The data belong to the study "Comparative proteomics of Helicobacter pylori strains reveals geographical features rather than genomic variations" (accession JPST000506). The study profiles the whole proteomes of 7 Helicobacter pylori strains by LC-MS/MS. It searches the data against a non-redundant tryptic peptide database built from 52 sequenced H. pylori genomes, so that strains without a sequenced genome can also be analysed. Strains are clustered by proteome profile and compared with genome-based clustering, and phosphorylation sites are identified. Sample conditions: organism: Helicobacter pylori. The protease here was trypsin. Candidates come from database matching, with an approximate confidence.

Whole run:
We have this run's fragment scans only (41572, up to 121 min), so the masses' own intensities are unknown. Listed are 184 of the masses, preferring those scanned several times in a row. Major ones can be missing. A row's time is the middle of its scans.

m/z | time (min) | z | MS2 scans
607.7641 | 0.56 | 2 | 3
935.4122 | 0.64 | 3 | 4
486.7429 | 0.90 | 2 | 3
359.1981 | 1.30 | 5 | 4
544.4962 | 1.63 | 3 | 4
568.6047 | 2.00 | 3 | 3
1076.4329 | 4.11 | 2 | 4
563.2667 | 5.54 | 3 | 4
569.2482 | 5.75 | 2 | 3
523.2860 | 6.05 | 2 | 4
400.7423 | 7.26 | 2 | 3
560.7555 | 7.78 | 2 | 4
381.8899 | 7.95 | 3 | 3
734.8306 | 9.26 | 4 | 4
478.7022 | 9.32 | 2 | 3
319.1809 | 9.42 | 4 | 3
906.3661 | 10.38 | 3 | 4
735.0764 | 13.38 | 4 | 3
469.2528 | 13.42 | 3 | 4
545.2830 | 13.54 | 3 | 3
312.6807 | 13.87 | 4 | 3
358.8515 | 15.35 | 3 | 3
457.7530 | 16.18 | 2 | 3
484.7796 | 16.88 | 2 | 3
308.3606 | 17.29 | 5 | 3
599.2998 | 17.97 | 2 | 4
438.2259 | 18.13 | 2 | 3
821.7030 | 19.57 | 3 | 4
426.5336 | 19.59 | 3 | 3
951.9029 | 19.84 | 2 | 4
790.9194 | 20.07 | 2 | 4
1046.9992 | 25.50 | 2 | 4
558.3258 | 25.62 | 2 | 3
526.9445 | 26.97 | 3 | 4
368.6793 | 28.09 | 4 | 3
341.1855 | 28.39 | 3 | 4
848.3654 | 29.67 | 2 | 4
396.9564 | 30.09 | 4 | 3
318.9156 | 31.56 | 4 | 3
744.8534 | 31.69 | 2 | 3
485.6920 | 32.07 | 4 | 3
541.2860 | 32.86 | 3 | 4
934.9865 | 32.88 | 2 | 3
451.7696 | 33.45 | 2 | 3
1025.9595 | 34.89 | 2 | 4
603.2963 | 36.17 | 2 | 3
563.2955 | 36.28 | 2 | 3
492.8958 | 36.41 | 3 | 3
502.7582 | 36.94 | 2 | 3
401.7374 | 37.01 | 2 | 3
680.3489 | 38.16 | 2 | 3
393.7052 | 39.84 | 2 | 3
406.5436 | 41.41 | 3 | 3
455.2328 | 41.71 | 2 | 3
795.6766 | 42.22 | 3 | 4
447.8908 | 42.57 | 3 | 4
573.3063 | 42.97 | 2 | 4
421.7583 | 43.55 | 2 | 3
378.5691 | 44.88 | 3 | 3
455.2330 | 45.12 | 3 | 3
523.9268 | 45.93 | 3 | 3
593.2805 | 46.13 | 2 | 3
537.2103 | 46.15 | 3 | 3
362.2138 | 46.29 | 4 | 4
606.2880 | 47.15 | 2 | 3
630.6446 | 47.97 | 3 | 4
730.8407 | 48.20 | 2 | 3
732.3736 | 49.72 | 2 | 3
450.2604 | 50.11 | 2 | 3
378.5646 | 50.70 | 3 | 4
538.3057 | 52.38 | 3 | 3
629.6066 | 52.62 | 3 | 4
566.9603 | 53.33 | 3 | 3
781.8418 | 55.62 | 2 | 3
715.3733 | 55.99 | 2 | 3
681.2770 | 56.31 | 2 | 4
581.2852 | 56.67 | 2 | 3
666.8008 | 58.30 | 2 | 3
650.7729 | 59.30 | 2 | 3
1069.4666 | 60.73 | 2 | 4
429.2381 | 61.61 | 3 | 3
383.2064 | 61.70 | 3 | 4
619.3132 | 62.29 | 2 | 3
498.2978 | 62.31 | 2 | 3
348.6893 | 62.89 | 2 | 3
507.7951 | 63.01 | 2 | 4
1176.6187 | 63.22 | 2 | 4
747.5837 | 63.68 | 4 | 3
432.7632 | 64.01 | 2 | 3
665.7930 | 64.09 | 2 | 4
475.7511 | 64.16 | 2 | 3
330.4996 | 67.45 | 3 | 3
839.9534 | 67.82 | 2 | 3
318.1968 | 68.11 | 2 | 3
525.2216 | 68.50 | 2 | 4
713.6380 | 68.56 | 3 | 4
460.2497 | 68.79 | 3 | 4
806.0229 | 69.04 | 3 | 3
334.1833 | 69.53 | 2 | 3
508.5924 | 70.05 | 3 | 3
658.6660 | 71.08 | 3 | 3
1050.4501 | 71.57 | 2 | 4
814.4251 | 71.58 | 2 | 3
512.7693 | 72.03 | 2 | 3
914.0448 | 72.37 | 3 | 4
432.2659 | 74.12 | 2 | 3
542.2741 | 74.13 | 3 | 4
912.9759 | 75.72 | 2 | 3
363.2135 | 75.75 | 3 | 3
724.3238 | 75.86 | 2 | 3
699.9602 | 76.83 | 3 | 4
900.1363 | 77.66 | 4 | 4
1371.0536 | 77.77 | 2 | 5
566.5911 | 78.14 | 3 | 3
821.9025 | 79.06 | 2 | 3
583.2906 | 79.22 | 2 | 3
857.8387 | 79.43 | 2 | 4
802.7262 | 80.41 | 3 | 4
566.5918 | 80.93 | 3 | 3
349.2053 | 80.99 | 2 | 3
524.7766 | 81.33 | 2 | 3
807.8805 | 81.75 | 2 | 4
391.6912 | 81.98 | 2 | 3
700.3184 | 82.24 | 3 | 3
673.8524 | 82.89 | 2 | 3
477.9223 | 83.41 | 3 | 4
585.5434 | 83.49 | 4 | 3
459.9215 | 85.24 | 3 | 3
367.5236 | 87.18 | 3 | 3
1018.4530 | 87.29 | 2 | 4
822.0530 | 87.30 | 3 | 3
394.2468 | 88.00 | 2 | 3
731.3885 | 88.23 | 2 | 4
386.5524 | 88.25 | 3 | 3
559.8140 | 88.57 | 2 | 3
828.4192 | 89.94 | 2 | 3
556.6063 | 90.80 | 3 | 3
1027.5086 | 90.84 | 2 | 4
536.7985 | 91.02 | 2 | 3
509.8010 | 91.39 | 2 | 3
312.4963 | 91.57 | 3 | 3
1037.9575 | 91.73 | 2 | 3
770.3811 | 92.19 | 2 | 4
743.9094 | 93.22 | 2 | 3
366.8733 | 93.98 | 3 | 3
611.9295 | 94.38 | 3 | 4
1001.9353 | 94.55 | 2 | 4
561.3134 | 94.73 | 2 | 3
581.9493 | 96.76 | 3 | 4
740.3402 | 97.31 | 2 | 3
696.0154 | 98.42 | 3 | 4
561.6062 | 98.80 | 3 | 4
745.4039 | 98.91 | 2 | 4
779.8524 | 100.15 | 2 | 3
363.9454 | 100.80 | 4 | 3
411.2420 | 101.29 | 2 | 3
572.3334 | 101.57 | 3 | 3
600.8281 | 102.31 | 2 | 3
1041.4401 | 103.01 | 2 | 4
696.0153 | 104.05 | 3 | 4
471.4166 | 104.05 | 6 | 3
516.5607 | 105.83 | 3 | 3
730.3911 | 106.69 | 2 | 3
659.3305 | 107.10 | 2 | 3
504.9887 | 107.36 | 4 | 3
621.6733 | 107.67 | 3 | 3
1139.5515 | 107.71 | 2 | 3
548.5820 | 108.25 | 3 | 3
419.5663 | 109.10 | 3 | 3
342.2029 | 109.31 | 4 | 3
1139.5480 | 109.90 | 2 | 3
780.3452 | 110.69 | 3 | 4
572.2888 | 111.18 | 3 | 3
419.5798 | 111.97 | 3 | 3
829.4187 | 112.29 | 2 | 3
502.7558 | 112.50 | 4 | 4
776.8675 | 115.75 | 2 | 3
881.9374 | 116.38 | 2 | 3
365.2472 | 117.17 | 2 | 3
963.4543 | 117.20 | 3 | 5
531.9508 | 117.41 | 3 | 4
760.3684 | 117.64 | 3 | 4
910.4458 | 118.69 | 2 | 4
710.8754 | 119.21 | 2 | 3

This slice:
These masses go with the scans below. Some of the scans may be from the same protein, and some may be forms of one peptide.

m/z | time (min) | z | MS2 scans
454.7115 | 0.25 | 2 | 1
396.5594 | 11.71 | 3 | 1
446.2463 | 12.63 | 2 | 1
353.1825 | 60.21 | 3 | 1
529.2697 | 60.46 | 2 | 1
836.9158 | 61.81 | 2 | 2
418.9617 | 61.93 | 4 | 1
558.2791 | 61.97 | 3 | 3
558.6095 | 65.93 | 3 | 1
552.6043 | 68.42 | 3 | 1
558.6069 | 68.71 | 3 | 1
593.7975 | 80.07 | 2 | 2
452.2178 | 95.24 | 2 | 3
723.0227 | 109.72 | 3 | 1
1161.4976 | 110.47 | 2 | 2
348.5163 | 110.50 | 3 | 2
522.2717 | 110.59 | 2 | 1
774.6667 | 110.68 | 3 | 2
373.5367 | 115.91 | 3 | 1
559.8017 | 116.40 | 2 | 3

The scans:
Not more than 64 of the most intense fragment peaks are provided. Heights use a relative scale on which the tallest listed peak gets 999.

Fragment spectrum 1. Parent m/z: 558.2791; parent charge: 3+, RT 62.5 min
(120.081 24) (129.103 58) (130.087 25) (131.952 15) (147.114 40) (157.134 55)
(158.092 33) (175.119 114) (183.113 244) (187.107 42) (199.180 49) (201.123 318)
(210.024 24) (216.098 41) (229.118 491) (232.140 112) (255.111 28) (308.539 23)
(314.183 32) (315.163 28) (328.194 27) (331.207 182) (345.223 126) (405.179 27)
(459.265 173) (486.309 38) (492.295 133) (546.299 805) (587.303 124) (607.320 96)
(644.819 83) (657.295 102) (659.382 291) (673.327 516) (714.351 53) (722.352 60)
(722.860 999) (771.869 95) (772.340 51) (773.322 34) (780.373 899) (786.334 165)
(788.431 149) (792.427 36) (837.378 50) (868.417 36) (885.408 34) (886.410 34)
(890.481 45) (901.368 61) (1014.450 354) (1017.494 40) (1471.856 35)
Peak annotations: 175.119: y1+; 232.140: y2+; 331.207: y3+; 459.265: y4+; 546.299: y5+; 659.382: y6+; 788.431: y7+; 1017.494: y9+; 587.303: y10++; 644.819: y11++; 673.327: y12++; 722.860: y13++; 780.373: y14++; 229.118: b2+; 885.408: b8+; 1014.450: b9+; 158.092: y1-NH3+; 314.183: y3-NH3+; 714.351: y13-NH3++; 771.869: y14-NH3++; 201.123: a2+; 216.098: internal-SQ; 886.410: b8+ isotope
Assignment: IDVGDRNDEISQVGR
Estimated confidence: 99%
Competing matches: n/a

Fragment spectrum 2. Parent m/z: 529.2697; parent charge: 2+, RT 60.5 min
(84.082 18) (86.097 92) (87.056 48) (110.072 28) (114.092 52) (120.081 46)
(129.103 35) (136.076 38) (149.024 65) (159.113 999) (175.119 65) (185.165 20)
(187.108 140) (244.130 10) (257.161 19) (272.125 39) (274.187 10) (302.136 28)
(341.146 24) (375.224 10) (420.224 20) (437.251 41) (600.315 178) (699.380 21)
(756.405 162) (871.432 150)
Peak annotations: 175.119: y1+; 274.187: y2+; 437.251: y3+; 600.315: y4+; 699.380: y5+; 756.405: y6+; 871.432: y7+; 187.108: b2+; 302.136: b3+; 257.161: y2-NH3+; 420.224: y3-NH3+; 341.146: b4-H2O+; 159.113: a2+; 272.125: internal-VDG; 136.076: Y immonium
Assignment: SVDGVYYVR
Estimated confidence: 99%
Competing matches: n/a

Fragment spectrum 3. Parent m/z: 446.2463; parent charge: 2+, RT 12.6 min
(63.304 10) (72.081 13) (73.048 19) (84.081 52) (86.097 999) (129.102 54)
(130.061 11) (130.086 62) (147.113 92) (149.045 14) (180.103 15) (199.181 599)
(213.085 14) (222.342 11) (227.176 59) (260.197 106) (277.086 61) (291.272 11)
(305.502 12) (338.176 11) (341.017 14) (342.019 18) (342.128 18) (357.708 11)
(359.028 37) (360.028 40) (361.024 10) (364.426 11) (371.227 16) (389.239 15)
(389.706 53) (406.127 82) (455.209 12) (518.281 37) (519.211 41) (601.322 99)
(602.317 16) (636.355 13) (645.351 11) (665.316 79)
Peak annotations: 147.113: y1+; 260.197: y2+; 389.239: y3+; 518.281: y4+; 665.316: y5+; 389.706: y6++; 227.176: b2+; 129.102: y1-H2O+; 130.086: y1-NH3+; 371.227: y3-H2O+; 601.322: y5-CH4SO+; 357.708: y6-CH4SO++; 199.181: a2+; 277.086: internal-M[Oxidation]E; 406.127: internal-M[Oxidation]EE; 519.211: internal-IM[Oxidation]EE; 84.081: K-NH3 immonium; 86.097: L/I immonium
Assignment: LIM[Oxidation]EEIK
Estimated confidence: 99%
Competing matches: n/a

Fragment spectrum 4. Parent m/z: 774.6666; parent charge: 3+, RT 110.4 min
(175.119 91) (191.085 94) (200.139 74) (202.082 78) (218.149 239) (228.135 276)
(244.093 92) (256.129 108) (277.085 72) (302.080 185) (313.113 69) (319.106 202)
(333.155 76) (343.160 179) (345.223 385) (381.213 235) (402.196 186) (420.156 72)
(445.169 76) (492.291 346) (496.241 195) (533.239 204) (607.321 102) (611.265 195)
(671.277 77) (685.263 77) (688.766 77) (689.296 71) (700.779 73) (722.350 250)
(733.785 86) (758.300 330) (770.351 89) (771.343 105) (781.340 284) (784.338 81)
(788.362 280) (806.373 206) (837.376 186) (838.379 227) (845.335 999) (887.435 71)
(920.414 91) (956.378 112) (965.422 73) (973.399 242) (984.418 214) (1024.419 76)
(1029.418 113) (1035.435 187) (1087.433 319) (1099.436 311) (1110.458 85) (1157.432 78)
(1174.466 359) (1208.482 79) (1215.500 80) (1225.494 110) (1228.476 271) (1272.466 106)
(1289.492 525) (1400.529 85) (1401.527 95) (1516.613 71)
Peak annotations: 218.149: y2+; 381.213: y3+; 496.241: y4+; 611.265: y5+; 758.300: y6+; 845.335: y7+; 973.399: y8+; 1087.433: y9+; 1174.466: y10+; 1289.492: y11+; 1516.613: y13+; 420.156: b4+; 533.239: b5+; 806.373: b8+; 200.139: y2-H2O+; 781.340: y7-CH4SO+; 956.378: y8-NH3+; 1157.432: y10-NH3+; 1225.494: y11-CH4SO+; 1272.466: y11-NH3+; 1400.529: y12-NH3+; 689.296: b7-H2O+; 788.362: b8-H2O+; 887.435: b9-H2O+; 191.085: a2+; 202.082: internal-SN; 228.135: internal-NL; 244.093: internal-QD; 343.160: internal-VQD; 402.196: internal-SSNL; 445.169: internal-QDSN; 1401.527: y12-NH3+ isotope
Assignment: MSSNLSSVVQDSNQSM[Oxidation]DDYAK
Estimated confidence: 99%
Competing matches: n/a
Probably co-isolated: GNM[Oxidation]EDM[Oxidation]DDDFGLR (2+, m/z 773.79): 175.119: y1+; 319.106: b3+; 345.223: y3+; 492.291: y4+; 607.321: y5+; 722.350: y6+; 837.376: y7+; 1099.436: y9+; 1228.476: y10+

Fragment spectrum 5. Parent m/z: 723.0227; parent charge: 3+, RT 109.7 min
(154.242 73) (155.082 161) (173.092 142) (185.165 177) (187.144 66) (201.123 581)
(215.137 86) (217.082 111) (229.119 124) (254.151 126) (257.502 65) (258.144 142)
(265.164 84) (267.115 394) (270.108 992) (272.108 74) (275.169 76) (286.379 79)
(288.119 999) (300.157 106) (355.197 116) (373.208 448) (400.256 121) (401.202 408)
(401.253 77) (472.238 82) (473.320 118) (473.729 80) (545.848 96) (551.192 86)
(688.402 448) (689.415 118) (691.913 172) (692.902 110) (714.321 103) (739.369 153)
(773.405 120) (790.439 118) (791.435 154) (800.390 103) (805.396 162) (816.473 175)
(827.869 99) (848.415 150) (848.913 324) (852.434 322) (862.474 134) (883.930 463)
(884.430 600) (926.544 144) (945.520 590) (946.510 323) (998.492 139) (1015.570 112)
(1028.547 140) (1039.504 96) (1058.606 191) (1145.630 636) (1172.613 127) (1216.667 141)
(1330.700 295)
Peak annotations: 473.320: y4+; 688.402: y6+; 816.473: y7+; 945.520: y8+; 1058.606: y9+; 1145.630: y10+; 1216.667: y11+; 1330.700: y12+; 739.369: y13++; 848.415: y15++; 883.930: y16++; 173.092: b2+; 288.119: b3+; 401.202: b4+; 472.238: b5+; 1039.504: y19-H2O++; 155.082: b2-H2O+; 270.108: b3-H2O+; 373.208: a4+; 201.123: internal-SI; 217.082: internal-TD; 229.119: internal-DI; 300.157: internal-DIA; 884.430: y16++ isotope
Assignment: ATDIASMM[Oxidation]NASIEQSQGLRK
Estimated confidence: 85%
Competing matches: ATDIASM[Oxidation]MNASIEQSQGLRK (prob. 15%)
These differ only in where the modification sits.

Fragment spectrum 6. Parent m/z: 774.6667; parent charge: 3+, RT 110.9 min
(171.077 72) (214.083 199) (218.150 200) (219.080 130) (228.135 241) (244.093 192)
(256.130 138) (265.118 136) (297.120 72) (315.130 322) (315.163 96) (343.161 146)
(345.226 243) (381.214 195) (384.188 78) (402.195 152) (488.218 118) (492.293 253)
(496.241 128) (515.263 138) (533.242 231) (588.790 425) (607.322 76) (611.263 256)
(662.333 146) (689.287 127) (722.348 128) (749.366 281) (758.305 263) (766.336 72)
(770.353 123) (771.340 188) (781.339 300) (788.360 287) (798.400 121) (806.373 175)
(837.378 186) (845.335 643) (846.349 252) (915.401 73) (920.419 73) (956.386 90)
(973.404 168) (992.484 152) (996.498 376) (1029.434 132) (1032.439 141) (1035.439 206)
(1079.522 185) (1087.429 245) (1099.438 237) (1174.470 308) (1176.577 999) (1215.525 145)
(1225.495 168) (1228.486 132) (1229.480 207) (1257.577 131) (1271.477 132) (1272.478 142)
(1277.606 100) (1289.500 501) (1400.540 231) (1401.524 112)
The same precursor as scan 4. The peaks in common include scan 4's y3+, y4+, y5+, y6+, y7+, y9+, y10+ and y11+.
Peak annotations: 218.150: y2+; 381.214: y3+; 496.241: y4+; 611.263: y5+; 758.305: y6+; 845.335: y7+; 1087.429: y9+; 1174.470: y10+; 1289.500: y11+; 219.080: b2+; 533.242: b5+; 806.373: b8+; 781.339: y7-CH4SO+; 1225.495: y11-CH4SO+; 1271.477: y11-H2O+; 1272.478: y11-NH3+; 1400.540: y12-NH3+; 689.287: b7-H2O+; 788.360: b8-H2O+; 343.161: internal-VQD
Assignment: MSSNLSSVVQDSNQSM[Oxidation]DDYAK
Estimated confidence: 99%
Competing matches: n/a
Probably co-isolated: GNM[Oxidation]EDM[Oxidation]DDDFGLR (2+, m/z 773.79): 345.226: y3+; 492.293: y4+; 607.322: y5+; 722.348: y6+; 837.378: y7+; 1099.438: y9+; 1228.486: y10+

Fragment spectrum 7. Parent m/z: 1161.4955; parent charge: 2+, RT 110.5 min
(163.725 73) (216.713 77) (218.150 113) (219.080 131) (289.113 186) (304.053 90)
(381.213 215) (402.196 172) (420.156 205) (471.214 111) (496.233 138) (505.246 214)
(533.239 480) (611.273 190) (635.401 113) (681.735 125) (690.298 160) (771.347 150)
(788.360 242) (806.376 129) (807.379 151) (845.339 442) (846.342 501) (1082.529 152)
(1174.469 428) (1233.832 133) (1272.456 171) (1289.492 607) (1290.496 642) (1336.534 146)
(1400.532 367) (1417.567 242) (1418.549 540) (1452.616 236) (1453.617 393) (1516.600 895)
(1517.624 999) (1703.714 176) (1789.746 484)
The same neutral mass as scan 4, at another charge and at about the same time. Recurring here: that scan's y2+, y3+, y4+, y5+, y7+, y10+, y11+ and y13+.
Peak annotations: 218.150: y2+; 381.213: y3+; 496.233: y4+; 611.273: y5+; 845.339: y7+; 1174.469: y10+; 1289.492: y11+; 1417.567: y12+; 1516.600: y13+; 1789.746: y16+; 219.080: b2+; 420.156: b4+; 533.239: b5+; 806.376: b8+; 1272.456: y11-NH3+; 1400.532: y12-NH3+; 1452.616: y13-CH4SO+; 788.360: b8-H2O+; 505.246: a5+; 289.113: internal-SSN; 402.196: internal-SSNL; 1290.496: y11+ isotope; 1453.617: y13-CH4SO+ isotope
Assignment: MSSNLSSVVQDSNQSM[Oxidation]DDYAK
Estimated confidence: 99%
Competing matches: n/a

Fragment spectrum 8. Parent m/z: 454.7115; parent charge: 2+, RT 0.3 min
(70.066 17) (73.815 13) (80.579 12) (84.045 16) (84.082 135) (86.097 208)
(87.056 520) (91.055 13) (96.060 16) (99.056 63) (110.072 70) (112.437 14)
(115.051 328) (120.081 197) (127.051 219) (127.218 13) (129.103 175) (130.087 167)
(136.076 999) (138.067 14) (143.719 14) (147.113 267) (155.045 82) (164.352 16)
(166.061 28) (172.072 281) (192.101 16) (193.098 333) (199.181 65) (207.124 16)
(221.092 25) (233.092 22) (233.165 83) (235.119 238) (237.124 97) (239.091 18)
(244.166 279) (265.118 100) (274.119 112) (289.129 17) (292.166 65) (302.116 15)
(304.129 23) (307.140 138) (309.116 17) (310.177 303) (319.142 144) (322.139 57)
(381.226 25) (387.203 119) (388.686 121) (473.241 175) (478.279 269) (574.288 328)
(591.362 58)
Peak annotations: 147.113: y1+; 310.177: y2+; 473.241: y3+; 574.288: y4+; 115.051: b2+; 172.072: b3+; 129.103: y1-H2O+; 130.087: y1-NH3+; 292.166: y2-H2O+; 388.686: y6-H2O++; 87.056: a2+; 193.098: internal-GY-CO; 221.092: internal-GY; 237.124: internal-YT-CO; 265.118: internal-YT; 304.129: internal-GYT-H2O; 322.139: internal-GYT; 84.082: K-NH3 immonium; 136.076: Y immonium
Assignment: GGGYTYYK
Estimated confidence: 99%
Competing matches: n/a
Probably co-isolated: GNFIPHPK (2+, m/z 455.25): 244.166: y2+; 319.142: b3+; 381.226: y3+; 478.279: y4+; 591.362: y5+

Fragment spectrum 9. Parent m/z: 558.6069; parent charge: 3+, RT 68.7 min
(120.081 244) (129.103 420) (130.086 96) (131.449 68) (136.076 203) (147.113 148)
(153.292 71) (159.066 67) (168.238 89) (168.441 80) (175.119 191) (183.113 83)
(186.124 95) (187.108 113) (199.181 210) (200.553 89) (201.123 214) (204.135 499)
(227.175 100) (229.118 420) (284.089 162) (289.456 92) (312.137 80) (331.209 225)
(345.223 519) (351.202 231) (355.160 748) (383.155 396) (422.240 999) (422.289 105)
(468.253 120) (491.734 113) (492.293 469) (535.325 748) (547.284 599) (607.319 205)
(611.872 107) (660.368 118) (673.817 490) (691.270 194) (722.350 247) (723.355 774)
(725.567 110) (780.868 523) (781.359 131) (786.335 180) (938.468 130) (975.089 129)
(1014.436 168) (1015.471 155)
Peak annotations: 175.119: y1+; 331.209: y3+; 547.284: y5+; 660.368: y6+; 673.817: y12++; 723.355: y13++; 780.868: y14++; 229.118: b2+; 201.123: a2+
Assignment: IDVGDRNDEISEVGR
Estimated confidence: 99%
Competing matches: n/a

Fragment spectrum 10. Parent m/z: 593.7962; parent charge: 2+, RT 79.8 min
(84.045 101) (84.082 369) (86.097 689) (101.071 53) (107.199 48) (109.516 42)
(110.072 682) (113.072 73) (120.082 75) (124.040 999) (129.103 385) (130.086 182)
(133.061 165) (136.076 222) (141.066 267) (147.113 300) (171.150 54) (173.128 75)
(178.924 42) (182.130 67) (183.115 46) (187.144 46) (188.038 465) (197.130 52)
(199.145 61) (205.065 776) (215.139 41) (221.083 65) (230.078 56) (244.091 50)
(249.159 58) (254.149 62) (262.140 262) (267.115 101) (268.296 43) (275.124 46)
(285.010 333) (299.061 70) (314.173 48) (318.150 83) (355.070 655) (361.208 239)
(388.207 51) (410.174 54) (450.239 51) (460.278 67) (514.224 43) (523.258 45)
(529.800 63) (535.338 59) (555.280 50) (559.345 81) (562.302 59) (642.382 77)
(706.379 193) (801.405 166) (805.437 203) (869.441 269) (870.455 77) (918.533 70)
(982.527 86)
Peak annotations: 147.113: y1+; 262.140: y2+; 361.208: y3+; 460.278: y4+; 559.345: y5+; 706.379: y6+; 869.441: y7+; 982.527: y8+; 205.065: b2+; 318.150: b3+; 129.103: y1-H2O+; 130.086: y1-NH3+; 642.382: y6-CH4SO+; 918.533: y8-CH4SO+; 141.066: b2-CH4SO+; 254.149: b3-CH4SO+; 314.173: internal-VVD; 410.174: internal-YM[Oxidation]V; 523.258: internal-IYM[Oxidation]V; 84.082: K-NH3 immonium; 86.097: L/I immonium; 136.076: Y immonium
Assignment: GM[Oxidation]IYM[Oxidation]VVVDK
Estimated confidence: 99%
Competing matches: n/a

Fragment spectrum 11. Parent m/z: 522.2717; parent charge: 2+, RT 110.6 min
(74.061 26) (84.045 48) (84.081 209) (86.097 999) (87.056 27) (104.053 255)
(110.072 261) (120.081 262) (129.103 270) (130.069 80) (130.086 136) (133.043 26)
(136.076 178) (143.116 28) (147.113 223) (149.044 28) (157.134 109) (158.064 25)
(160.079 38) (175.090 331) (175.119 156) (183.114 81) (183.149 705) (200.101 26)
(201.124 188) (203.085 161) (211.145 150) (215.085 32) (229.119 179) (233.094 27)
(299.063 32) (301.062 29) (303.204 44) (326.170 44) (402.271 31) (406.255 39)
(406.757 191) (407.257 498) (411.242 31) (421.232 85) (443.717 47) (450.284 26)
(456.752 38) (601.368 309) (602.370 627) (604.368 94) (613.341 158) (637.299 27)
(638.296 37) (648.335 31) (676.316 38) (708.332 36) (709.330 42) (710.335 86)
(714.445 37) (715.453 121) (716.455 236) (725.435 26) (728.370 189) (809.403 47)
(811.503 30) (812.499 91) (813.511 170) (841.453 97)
Peak annotations: 175.119: y1+; 450.284: y3+; 613.341: y4+; 728.370: y5+; 841.453: y6+; 421.232: y6++; 456.752: y7++; 203.085: b2+; 175.090: a2+; 84.081: K-NH3 immonium; 86.097: L/I immonium; 104.053: M immonium; 120.081: F immonium; 136.076: Y immonium
Assignment: MALDYFKR
Estimated confidence: 99%
Competing matches: n/a

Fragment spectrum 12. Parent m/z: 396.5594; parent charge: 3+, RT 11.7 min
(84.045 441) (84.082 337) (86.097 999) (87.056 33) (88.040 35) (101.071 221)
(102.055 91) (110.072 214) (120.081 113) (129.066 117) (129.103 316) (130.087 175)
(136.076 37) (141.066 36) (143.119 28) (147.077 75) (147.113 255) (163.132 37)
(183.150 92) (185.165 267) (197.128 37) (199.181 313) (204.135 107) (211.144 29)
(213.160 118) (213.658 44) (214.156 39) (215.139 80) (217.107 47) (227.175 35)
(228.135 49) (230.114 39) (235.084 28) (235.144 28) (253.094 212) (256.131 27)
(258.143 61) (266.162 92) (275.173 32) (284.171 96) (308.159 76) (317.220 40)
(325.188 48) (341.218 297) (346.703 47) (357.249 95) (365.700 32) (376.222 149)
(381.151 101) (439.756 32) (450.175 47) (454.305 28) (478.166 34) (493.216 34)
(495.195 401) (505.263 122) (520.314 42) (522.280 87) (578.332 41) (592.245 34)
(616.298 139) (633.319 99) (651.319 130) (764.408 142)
Peak annotations: 147.113: y1+; 275.173: y2+; 376.222: y3+; 505.263: y4+; 633.319: y5+; 213.160: b2+; 341.218: b3+; 454.305: b4+; 129.103: y1-H2O+; 130.087: y1-NH3+; 258.143: y2-NH3+; 616.298: y5-NH3+; 308.159: y5-H2O++; 185.165: a2+; 84.045: E-H2O immonium; 84.082: K-NH3 immonium; 86.097: L/I immonium; 101.071: Q immonium; 102.055: E immonium
Assignment: LVQITQETQK
Estimated confidence: 99%
Competing matches: n/a
Probably co-isolated: DHQNPLILETHHK (4+, m/z 396.21): 253.094: b2+; 284.171: y2+; 381.151: b3+; 495.195: b4+; 522.280: y4+; 592.245: b5+; 651.319: y5+; 764.408: y6+

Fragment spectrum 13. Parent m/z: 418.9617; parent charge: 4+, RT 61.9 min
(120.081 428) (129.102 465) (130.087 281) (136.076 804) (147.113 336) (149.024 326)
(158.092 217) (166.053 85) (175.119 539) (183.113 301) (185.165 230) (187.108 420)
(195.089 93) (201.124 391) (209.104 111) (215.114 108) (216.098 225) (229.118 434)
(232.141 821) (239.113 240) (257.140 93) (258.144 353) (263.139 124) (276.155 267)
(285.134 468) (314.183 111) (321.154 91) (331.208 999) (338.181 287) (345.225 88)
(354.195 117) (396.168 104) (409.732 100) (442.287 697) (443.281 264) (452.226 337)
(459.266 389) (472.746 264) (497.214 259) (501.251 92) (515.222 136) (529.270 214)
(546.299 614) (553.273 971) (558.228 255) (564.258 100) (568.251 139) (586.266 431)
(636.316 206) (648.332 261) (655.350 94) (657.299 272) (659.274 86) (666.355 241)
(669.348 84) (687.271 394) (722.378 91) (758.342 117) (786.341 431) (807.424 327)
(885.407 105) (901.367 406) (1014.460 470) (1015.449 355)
Same neutral mass as scan 1, in a different charge state. Shared peaks include that scan's b2+, b8+, y1+, y2+, y3+, y4+ and y5+.
Peak annotations: 175.119: y1+; 232.141: y2+; 331.208: y3+; 459.266: y4+; 546.299: y5+; 452.226: y8++; 229.118: b2+; 885.407: b8+; 158.092: y1-NH3+; 215.114: y2-NH3+; 314.183: y3-NH3+; 529.270: y5-NH3+; 201.124: a2+
Assignment: IDVGDRNDEISQVGR
Estimated confidence: 99%
Competing matches: n/a
Probably co-isolated: HFETALTNYR (3+, m/z 417.87): 285.134: b2+; 338.181: y2+; 515.222: b4+; 553.273: y4+; 586.266: b5+; 666.355: y5+

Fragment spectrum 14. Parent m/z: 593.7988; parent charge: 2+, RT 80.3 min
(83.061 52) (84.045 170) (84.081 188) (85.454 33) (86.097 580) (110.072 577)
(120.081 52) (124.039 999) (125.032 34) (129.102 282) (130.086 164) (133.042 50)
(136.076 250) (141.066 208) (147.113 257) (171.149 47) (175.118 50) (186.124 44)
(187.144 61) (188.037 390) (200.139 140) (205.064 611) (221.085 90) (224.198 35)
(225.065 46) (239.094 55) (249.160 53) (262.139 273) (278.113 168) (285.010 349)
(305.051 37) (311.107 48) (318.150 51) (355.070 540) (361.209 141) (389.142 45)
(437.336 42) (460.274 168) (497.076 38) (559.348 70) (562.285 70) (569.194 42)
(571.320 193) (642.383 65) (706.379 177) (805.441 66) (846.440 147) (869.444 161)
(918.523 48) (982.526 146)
The same precursor as scan 10. The peaks in common include scan 10's y1+, y2+, y3+, y4+, y5+, y6+, y7+ and y8+.
Peak annotations: 147.113: y1+; 262.139: y2+; 361.209: y3+; 460.274: y4+; 559.348: y5+; 706.379: y6+; 869.444: y7+; 982.526: y8+; 205.064: b2+; 318.150: b3+; 129.102: y1-H2O+; 130.086: y1-NH3+; 642.383: y6-CH4SO+; 805.441: y7-CH4SO+; 141.066: b2-CH4SO+; 84.081: K-NH3 immonium; 86.097: L/I immonium; 136.076: Y immonium
Assignment: GM[Oxidation]IYM[Oxidation]VVVDK
Estimated confidence: 99%
Competing matches: n/a

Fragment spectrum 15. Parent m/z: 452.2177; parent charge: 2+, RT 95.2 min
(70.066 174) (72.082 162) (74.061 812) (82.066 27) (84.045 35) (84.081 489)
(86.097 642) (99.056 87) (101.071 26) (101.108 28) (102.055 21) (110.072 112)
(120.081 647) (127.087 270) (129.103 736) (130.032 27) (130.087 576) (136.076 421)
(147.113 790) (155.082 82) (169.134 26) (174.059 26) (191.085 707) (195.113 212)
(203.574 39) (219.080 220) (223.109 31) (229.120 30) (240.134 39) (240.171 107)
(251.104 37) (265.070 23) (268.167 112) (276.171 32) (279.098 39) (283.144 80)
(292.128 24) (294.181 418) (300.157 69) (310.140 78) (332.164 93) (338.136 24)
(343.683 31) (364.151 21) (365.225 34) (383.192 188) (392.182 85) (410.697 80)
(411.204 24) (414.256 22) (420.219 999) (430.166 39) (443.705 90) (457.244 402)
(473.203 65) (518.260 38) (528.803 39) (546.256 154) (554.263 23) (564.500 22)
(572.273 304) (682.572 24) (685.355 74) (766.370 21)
Peak annotations: 147.113: y1+; 294.181: y2+; 457.244: y3+; 572.273: y4+; 685.355: y5+; 219.080: b2+; 332.164: b3+; 129.103: y1-H2O+; 130.087: y1-NH3+; 276.171: y2-H2O+; 554.263: y4-H2O+; 155.082: b2-CH4SO+; 268.167: b3-CH4SO+; 383.192: b4-CH4SO+; 546.256: b5-CH4SO+; 191.085: a2+; 420.219: precursor-CH4SO++; 443.705: precursor-NH3++; 229.120: internal-LD; 251.104: internal-DY-CO; 279.098: internal-DY; 300.157: internal-ALD; 392.182: internal-LDY; 84.081: K-NH3 immonium; 86.097: L/I immonium; 101.108: K immonium; 120.081: F immonium; 136.076: Y immonium
Assignment: M[Oxidation]ALDYFK
Estimated confidence: 99%
Competing matches: n/a

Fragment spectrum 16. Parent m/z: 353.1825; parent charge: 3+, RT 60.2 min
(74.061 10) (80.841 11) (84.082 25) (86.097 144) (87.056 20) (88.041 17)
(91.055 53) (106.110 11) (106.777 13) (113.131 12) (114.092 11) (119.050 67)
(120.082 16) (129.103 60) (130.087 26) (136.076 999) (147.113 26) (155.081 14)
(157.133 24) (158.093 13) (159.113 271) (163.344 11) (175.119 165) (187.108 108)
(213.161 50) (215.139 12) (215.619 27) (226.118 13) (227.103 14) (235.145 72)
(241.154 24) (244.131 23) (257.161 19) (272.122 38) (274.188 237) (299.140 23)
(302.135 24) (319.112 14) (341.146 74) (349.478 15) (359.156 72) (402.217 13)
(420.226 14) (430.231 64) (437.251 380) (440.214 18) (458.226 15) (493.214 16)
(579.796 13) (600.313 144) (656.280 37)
Same neutral mass as scan 2, in a different charge state and at about the same time. Shared peaks include that scan's b2+, b3+, y1+, y2+, y3+ and y4+.
Peak annotations: 175.119: y1+; 274.188: y2+; 437.251: y3+; 600.313: y4+; 187.108: b2+; 302.135: b3+; 359.156: b4+; 458.226: b5+; 158.093: y1-NH3+; 257.161: y2-NH3+; 420.226: y3-NH3+; 341.146: b4-H2O+; 440.214: b5-H2O+; 159.113: a2+; 430.231: a5+; 272.122: internal-VDG; 88.041: D immonium; 136.076: Y immonium
Assignment: SVDGVYYVR
Estimated confidence: 99%
Competing matches: n/a

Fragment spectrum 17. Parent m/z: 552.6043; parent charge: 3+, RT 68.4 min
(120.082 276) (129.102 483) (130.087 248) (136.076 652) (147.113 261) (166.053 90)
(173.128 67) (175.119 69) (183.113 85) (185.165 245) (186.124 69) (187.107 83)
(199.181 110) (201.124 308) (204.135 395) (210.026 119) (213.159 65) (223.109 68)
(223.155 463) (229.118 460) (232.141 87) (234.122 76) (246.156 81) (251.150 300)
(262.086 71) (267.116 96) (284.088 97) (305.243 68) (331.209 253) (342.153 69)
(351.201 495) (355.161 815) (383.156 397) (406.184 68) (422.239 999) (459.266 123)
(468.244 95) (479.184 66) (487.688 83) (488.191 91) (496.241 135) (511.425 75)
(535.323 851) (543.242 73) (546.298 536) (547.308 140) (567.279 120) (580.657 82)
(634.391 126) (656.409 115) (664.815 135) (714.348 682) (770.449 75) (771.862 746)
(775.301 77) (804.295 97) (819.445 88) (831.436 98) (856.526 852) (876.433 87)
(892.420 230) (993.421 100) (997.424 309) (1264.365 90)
Against scan 1, the neutral mass is about 17.02 Da lighter. Recurring here: scan 1's b2+, y1+, y2+, y3+, y4+ and y5+. Moved by the same mass, divided by the ion's charge: scan 1's b9+ to 997.424, y12++ to 664.815, y13++ to 714.348, y14++ to 771.862.
Peak annotations: 175.119: y1+; 232.141: y2+; 331.209: y3+; 459.266: y4+; 546.298: y5+; 664.815: y12++; 714.348: y13++; 771.862: y14++; 229.118: b2+; 997.424: b9+; 201.124: a2+
Assignment: IDVGDRN[Ammonia-loss]DEISQVGR
Estimated confidence: 70%
Competing matches: n/a

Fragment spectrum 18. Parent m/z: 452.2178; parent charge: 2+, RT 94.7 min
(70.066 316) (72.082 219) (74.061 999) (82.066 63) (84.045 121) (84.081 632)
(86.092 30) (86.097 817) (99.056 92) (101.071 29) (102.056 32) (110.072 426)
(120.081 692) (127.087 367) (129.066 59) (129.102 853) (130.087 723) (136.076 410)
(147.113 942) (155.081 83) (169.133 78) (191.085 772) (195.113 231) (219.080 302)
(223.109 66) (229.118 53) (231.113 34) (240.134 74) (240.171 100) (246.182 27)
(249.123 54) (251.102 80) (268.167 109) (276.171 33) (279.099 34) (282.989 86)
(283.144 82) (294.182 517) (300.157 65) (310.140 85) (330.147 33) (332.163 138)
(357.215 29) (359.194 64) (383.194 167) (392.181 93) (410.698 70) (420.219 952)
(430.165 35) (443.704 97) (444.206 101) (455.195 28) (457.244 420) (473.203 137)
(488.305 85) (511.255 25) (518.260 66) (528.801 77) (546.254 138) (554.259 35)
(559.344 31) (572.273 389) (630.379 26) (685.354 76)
Same precursor as scan 15. Recurring here: that scan's b2+, b3+, y1+, y2+, y3+, y4+ and y5+.
Peak annotations: 147.113: y1+; 294.182: y2+; 457.244: y3+; 572.273: y4+; 685.354: y5+; 219.080: b2+; 332.163: b3+; 129.102: y1-H2O+; 130.087: y1-NH3+; 276.171: y2-H2O+; 554.259: y4-H2O+; 155.081: b2-CH4SO+; 268.167: b3-CH4SO+; 383.194: b4-CH4SO+; 546.254: b5-CH4SO+; 191.085: a2+; 420.219: precursor-CH4SO++; 443.704: precursor-NH3++; 229.118: internal-LD; 251.102: internal-DY-CO; 279.099: internal-DY; 300.157: internal-ALD; 392.181: internal-LDY; 84.081: K-NH3 immonium; 86.097: L/I immonium; 120.081: F immonium; 136.076: Y immonium; 444.206: precursor-NH3++ isotope
Assignment: M[Oxidation]ALDYFK
Estimated confidence: 99%
Competing matches: n/a

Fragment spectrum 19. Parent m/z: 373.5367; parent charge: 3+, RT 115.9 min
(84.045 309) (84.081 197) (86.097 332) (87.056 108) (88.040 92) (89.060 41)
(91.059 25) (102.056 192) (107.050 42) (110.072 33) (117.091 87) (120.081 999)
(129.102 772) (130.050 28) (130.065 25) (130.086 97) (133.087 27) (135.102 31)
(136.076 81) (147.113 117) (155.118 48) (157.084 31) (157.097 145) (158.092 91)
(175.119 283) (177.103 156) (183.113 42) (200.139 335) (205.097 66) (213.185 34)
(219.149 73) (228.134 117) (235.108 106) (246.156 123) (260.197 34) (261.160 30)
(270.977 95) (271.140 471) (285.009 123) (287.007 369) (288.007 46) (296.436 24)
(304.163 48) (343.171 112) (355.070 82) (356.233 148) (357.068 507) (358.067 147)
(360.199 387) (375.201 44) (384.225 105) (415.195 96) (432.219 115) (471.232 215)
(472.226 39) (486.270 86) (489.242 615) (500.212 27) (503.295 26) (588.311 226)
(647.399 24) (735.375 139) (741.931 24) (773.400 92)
Peak annotations: 175.119: y1+; 246.156: y2+; 360.199: y3+; 489.242: y4+; 588.311: y5+; 735.375: y6+; 157.097: b2+; 271.140: b3+; 384.225: b4+; 158.092: y1-NH3+; 343.171: y3-NH3+; 471.232: y4-H2O+; 129.102: a2+; 200.139: internal-NL-CO; 228.134: internal-NL; 261.160: internal-LF; 375.201: internal-NLF; 84.045: E-H2O immonium; 86.097: L/I immonium; 87.056: N immonium; 102.056: E immonium; 120.081: F immonium
Assignment: GVNLFVENAR
Estimated confidence: 99%
Competing matches: n/a

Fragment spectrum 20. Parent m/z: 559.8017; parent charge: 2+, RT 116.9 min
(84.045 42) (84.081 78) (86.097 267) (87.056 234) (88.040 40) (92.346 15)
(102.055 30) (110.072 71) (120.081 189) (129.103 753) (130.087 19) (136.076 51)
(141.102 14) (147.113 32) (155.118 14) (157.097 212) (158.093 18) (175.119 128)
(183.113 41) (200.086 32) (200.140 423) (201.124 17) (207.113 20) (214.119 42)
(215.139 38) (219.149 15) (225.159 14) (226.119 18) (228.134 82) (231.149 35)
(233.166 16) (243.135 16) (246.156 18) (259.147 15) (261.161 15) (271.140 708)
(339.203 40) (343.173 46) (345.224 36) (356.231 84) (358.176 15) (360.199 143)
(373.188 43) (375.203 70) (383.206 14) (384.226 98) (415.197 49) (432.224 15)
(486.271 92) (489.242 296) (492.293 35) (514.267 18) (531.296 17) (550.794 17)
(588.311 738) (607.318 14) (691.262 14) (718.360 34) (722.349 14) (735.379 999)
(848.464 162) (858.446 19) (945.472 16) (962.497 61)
Same neutral mass as scan 19, in a different charge state. Shared peaks include that scan's b3+, b4+, y1+, y2+, y3+, y4+, y5+ and y6+.
Peak annotations: 175.119: y1+; 246.156: y2+; 360.199: y3+; 489.242: y4+; 588.311: y5+; 735.379: y6+; 848.464: y7+; 157.097: b2+; 271.140: b3+; 384.226: b4+; 531.296: b5+; 158.093: y1-NH3+; 343.173: y3-NH3+; 945.472: y8-NH3+; 514.267: b5-NH3+; 129.103: a2+; 356.231: a4+; 550.794: precursor-H2O++; 200.140: internal-NL-CO; 214.119: internal-VN; 228.134: internal-NL; 233.166: internal-LF-CO; 261.161: internal-LF; 375.203: internal-NLF; 84.045: E-H2O immonium; 86.097: L/I immonium; 87.056: N immonium; 102.055: E immonium; 120.081: F immonium
Assignment: GVNLFVENAR
Estimated confidence: 99%
Competing matches: n/a

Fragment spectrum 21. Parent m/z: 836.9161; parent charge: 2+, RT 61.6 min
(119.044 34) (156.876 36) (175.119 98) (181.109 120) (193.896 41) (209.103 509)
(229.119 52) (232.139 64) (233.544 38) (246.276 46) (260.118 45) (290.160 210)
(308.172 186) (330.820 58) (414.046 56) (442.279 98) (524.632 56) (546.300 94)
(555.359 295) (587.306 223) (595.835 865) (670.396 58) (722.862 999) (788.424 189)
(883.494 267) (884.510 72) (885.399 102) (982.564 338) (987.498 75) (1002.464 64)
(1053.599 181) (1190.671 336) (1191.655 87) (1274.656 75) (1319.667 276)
Same neutral mass as scan 13, in a different charge state and at about the same time. Recurring here: that scan's b2+, b8+, y1+, y2+ and y5+.
Peak annotations: 175.119: y1+; 232.139: y2+; 546.300: y5+; 788.424: y7+; 587.306: y10++; 722.862: y13++; 229.119: b2+; 885.399: b8+
Assignment: IDVGDRNDEISQVGR
Estimated confidence: 90%
Competing matches: n/a

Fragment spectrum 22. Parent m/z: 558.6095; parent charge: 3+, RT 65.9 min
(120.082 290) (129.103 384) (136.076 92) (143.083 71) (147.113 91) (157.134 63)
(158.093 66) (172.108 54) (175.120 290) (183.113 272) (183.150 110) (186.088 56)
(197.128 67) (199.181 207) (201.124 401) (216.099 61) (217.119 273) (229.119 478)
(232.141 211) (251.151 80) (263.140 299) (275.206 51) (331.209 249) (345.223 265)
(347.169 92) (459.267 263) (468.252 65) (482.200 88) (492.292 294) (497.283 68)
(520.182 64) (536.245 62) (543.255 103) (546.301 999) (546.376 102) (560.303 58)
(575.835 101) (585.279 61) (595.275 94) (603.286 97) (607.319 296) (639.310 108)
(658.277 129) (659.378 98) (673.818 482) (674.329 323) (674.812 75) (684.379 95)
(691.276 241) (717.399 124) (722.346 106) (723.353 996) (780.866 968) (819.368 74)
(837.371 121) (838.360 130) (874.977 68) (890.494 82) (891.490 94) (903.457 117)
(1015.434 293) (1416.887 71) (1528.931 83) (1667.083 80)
Compared with scan 13, this peptide measures about 0.99 Da heavier. The peaks in common include scan 13's b2+, y1+, y2+, y3+, y4+ and y5+.
Peak annotations: 175.120: y1+; 232.141: y2+; 331.209: y3+; 459.267: y4+; 546.301: y5+; 659.378: y6+; 903.457: y8+; 673.818: y12++; 723.353: y13++; 780.866: y14++; 229.119: b2+; 1015.434: b9+; 158.093: y1-NH3+; 639.310: b6-NH3+; 201.124: a2+; 216.099: internal-SQ
Assignment: IDVGDRN[Deamidated]DEISQVGR
Estimated confidence: 95%
Competing matches: n/a

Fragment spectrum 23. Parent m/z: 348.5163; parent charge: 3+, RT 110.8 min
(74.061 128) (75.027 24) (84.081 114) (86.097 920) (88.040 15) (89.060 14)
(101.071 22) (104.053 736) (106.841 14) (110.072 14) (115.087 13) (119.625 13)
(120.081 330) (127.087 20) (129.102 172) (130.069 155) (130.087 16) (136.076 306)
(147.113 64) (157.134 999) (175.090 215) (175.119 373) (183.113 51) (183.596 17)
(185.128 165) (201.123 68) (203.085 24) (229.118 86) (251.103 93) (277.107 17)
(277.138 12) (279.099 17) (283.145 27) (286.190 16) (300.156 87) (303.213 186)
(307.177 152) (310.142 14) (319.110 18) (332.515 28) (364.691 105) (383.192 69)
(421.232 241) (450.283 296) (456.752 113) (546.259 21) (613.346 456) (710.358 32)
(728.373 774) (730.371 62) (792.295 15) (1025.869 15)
The same neutral mass as scan 11, at another charge and at about the same time. Recurring here: scan 11's b2+, y1+, y3+, y4+, y5+, y6++ and y7++.
Peak annotations: 175.119: y1+; 303.213: y2+; 450.283: y3+; 613.346: y4+; 307.177: y4++; 728.373: y5+; 364.691: y5++; 421.232: y6++; 456.752: y7++; 203.085: b2+; 286.190: y2-NH3+; 710.358: y5-H2O+; 175.090: a2+; 157.134: internal-AL-CO; 185.128: internal-AL; 201.123: internal-LD-CO; 229.118: internal-LD; 251.103: internal-DY-CO; 279.099: internal-DY; 300.156: internal-ALD; 84.081: K-NH3 immonium; 86.097: L/I immonium; 88.040: D immonium; 104.053: M immonium; 120.081: F immonium; 136.076: Y immonium
Assignment: MALDYFKR
Estimated confidence: 99%
Competing matches: n/a

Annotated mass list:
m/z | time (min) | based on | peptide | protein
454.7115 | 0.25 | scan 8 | GGGYTYYK | tlpB
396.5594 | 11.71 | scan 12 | LVQITQETQK | tlpB
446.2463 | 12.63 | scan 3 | LIM[Oxidation]EEIK | tlpB
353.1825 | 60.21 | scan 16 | SVDGVYYVR | tlpB
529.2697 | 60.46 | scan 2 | SVDGVYYVR | tlpB
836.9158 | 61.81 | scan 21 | IDVGDRNDEISQVGR | a variant or close relative of tlpB
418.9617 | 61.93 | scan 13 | IDVGDRNDEISQVGR | a variant or close relative of tlpB
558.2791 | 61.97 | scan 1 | IDVGDRNDEISQVGR | a variant or close relative of tlpB
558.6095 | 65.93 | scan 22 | IDVGDRN[Deamidated]DEISQVGR | a variant or close relative of tlpB
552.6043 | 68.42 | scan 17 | IDVGDRN[Ammonia-loss]DEISQVGR (uncertain) | a variant or close relative of tlpB, if the peptide is right
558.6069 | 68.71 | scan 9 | IDVGDRNDEISEVGR | a variant or close relative of tlpB
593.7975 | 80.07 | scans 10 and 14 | GM[Oxidation]IYM[Oxidation]VVVDK | tlpB
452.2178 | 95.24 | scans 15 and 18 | M[Oxidation]ALDYFK | tlpB
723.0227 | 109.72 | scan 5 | ATDIASMM[Oxidation]NASIEQSQGLRK (site uncertain) | tlpB
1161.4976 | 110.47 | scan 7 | MSSNLSSVVQDSNQSM[Oxidation]DDYAK | a variant or close relative of tlpB
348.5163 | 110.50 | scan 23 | MALDYFKR | tlpB
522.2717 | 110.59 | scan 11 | MALDYFKR | tlpB
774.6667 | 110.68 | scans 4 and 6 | MSSNLSSVVQDSNQSM[Oxidation]DDYAK | a variant or close relative of tlpB
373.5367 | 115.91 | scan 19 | GVNLFVENAR | a variant or close relative of tlpB
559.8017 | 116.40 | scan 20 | GVNLFVENAR | a variant or close relative of tlpB

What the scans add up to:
- Scans 1, 2, 3, 4, 5, 6, 7, 8, 9, 10, 11, 12, 13, 14, 15, 16, 18, 19, 20, 21, 22 and 23: 12 peptides of Methyl-accepting chemotaxis protein TlpB (tlpB, A0A7K1NYX8) or of its close relatives. Scan 17 may belong here too.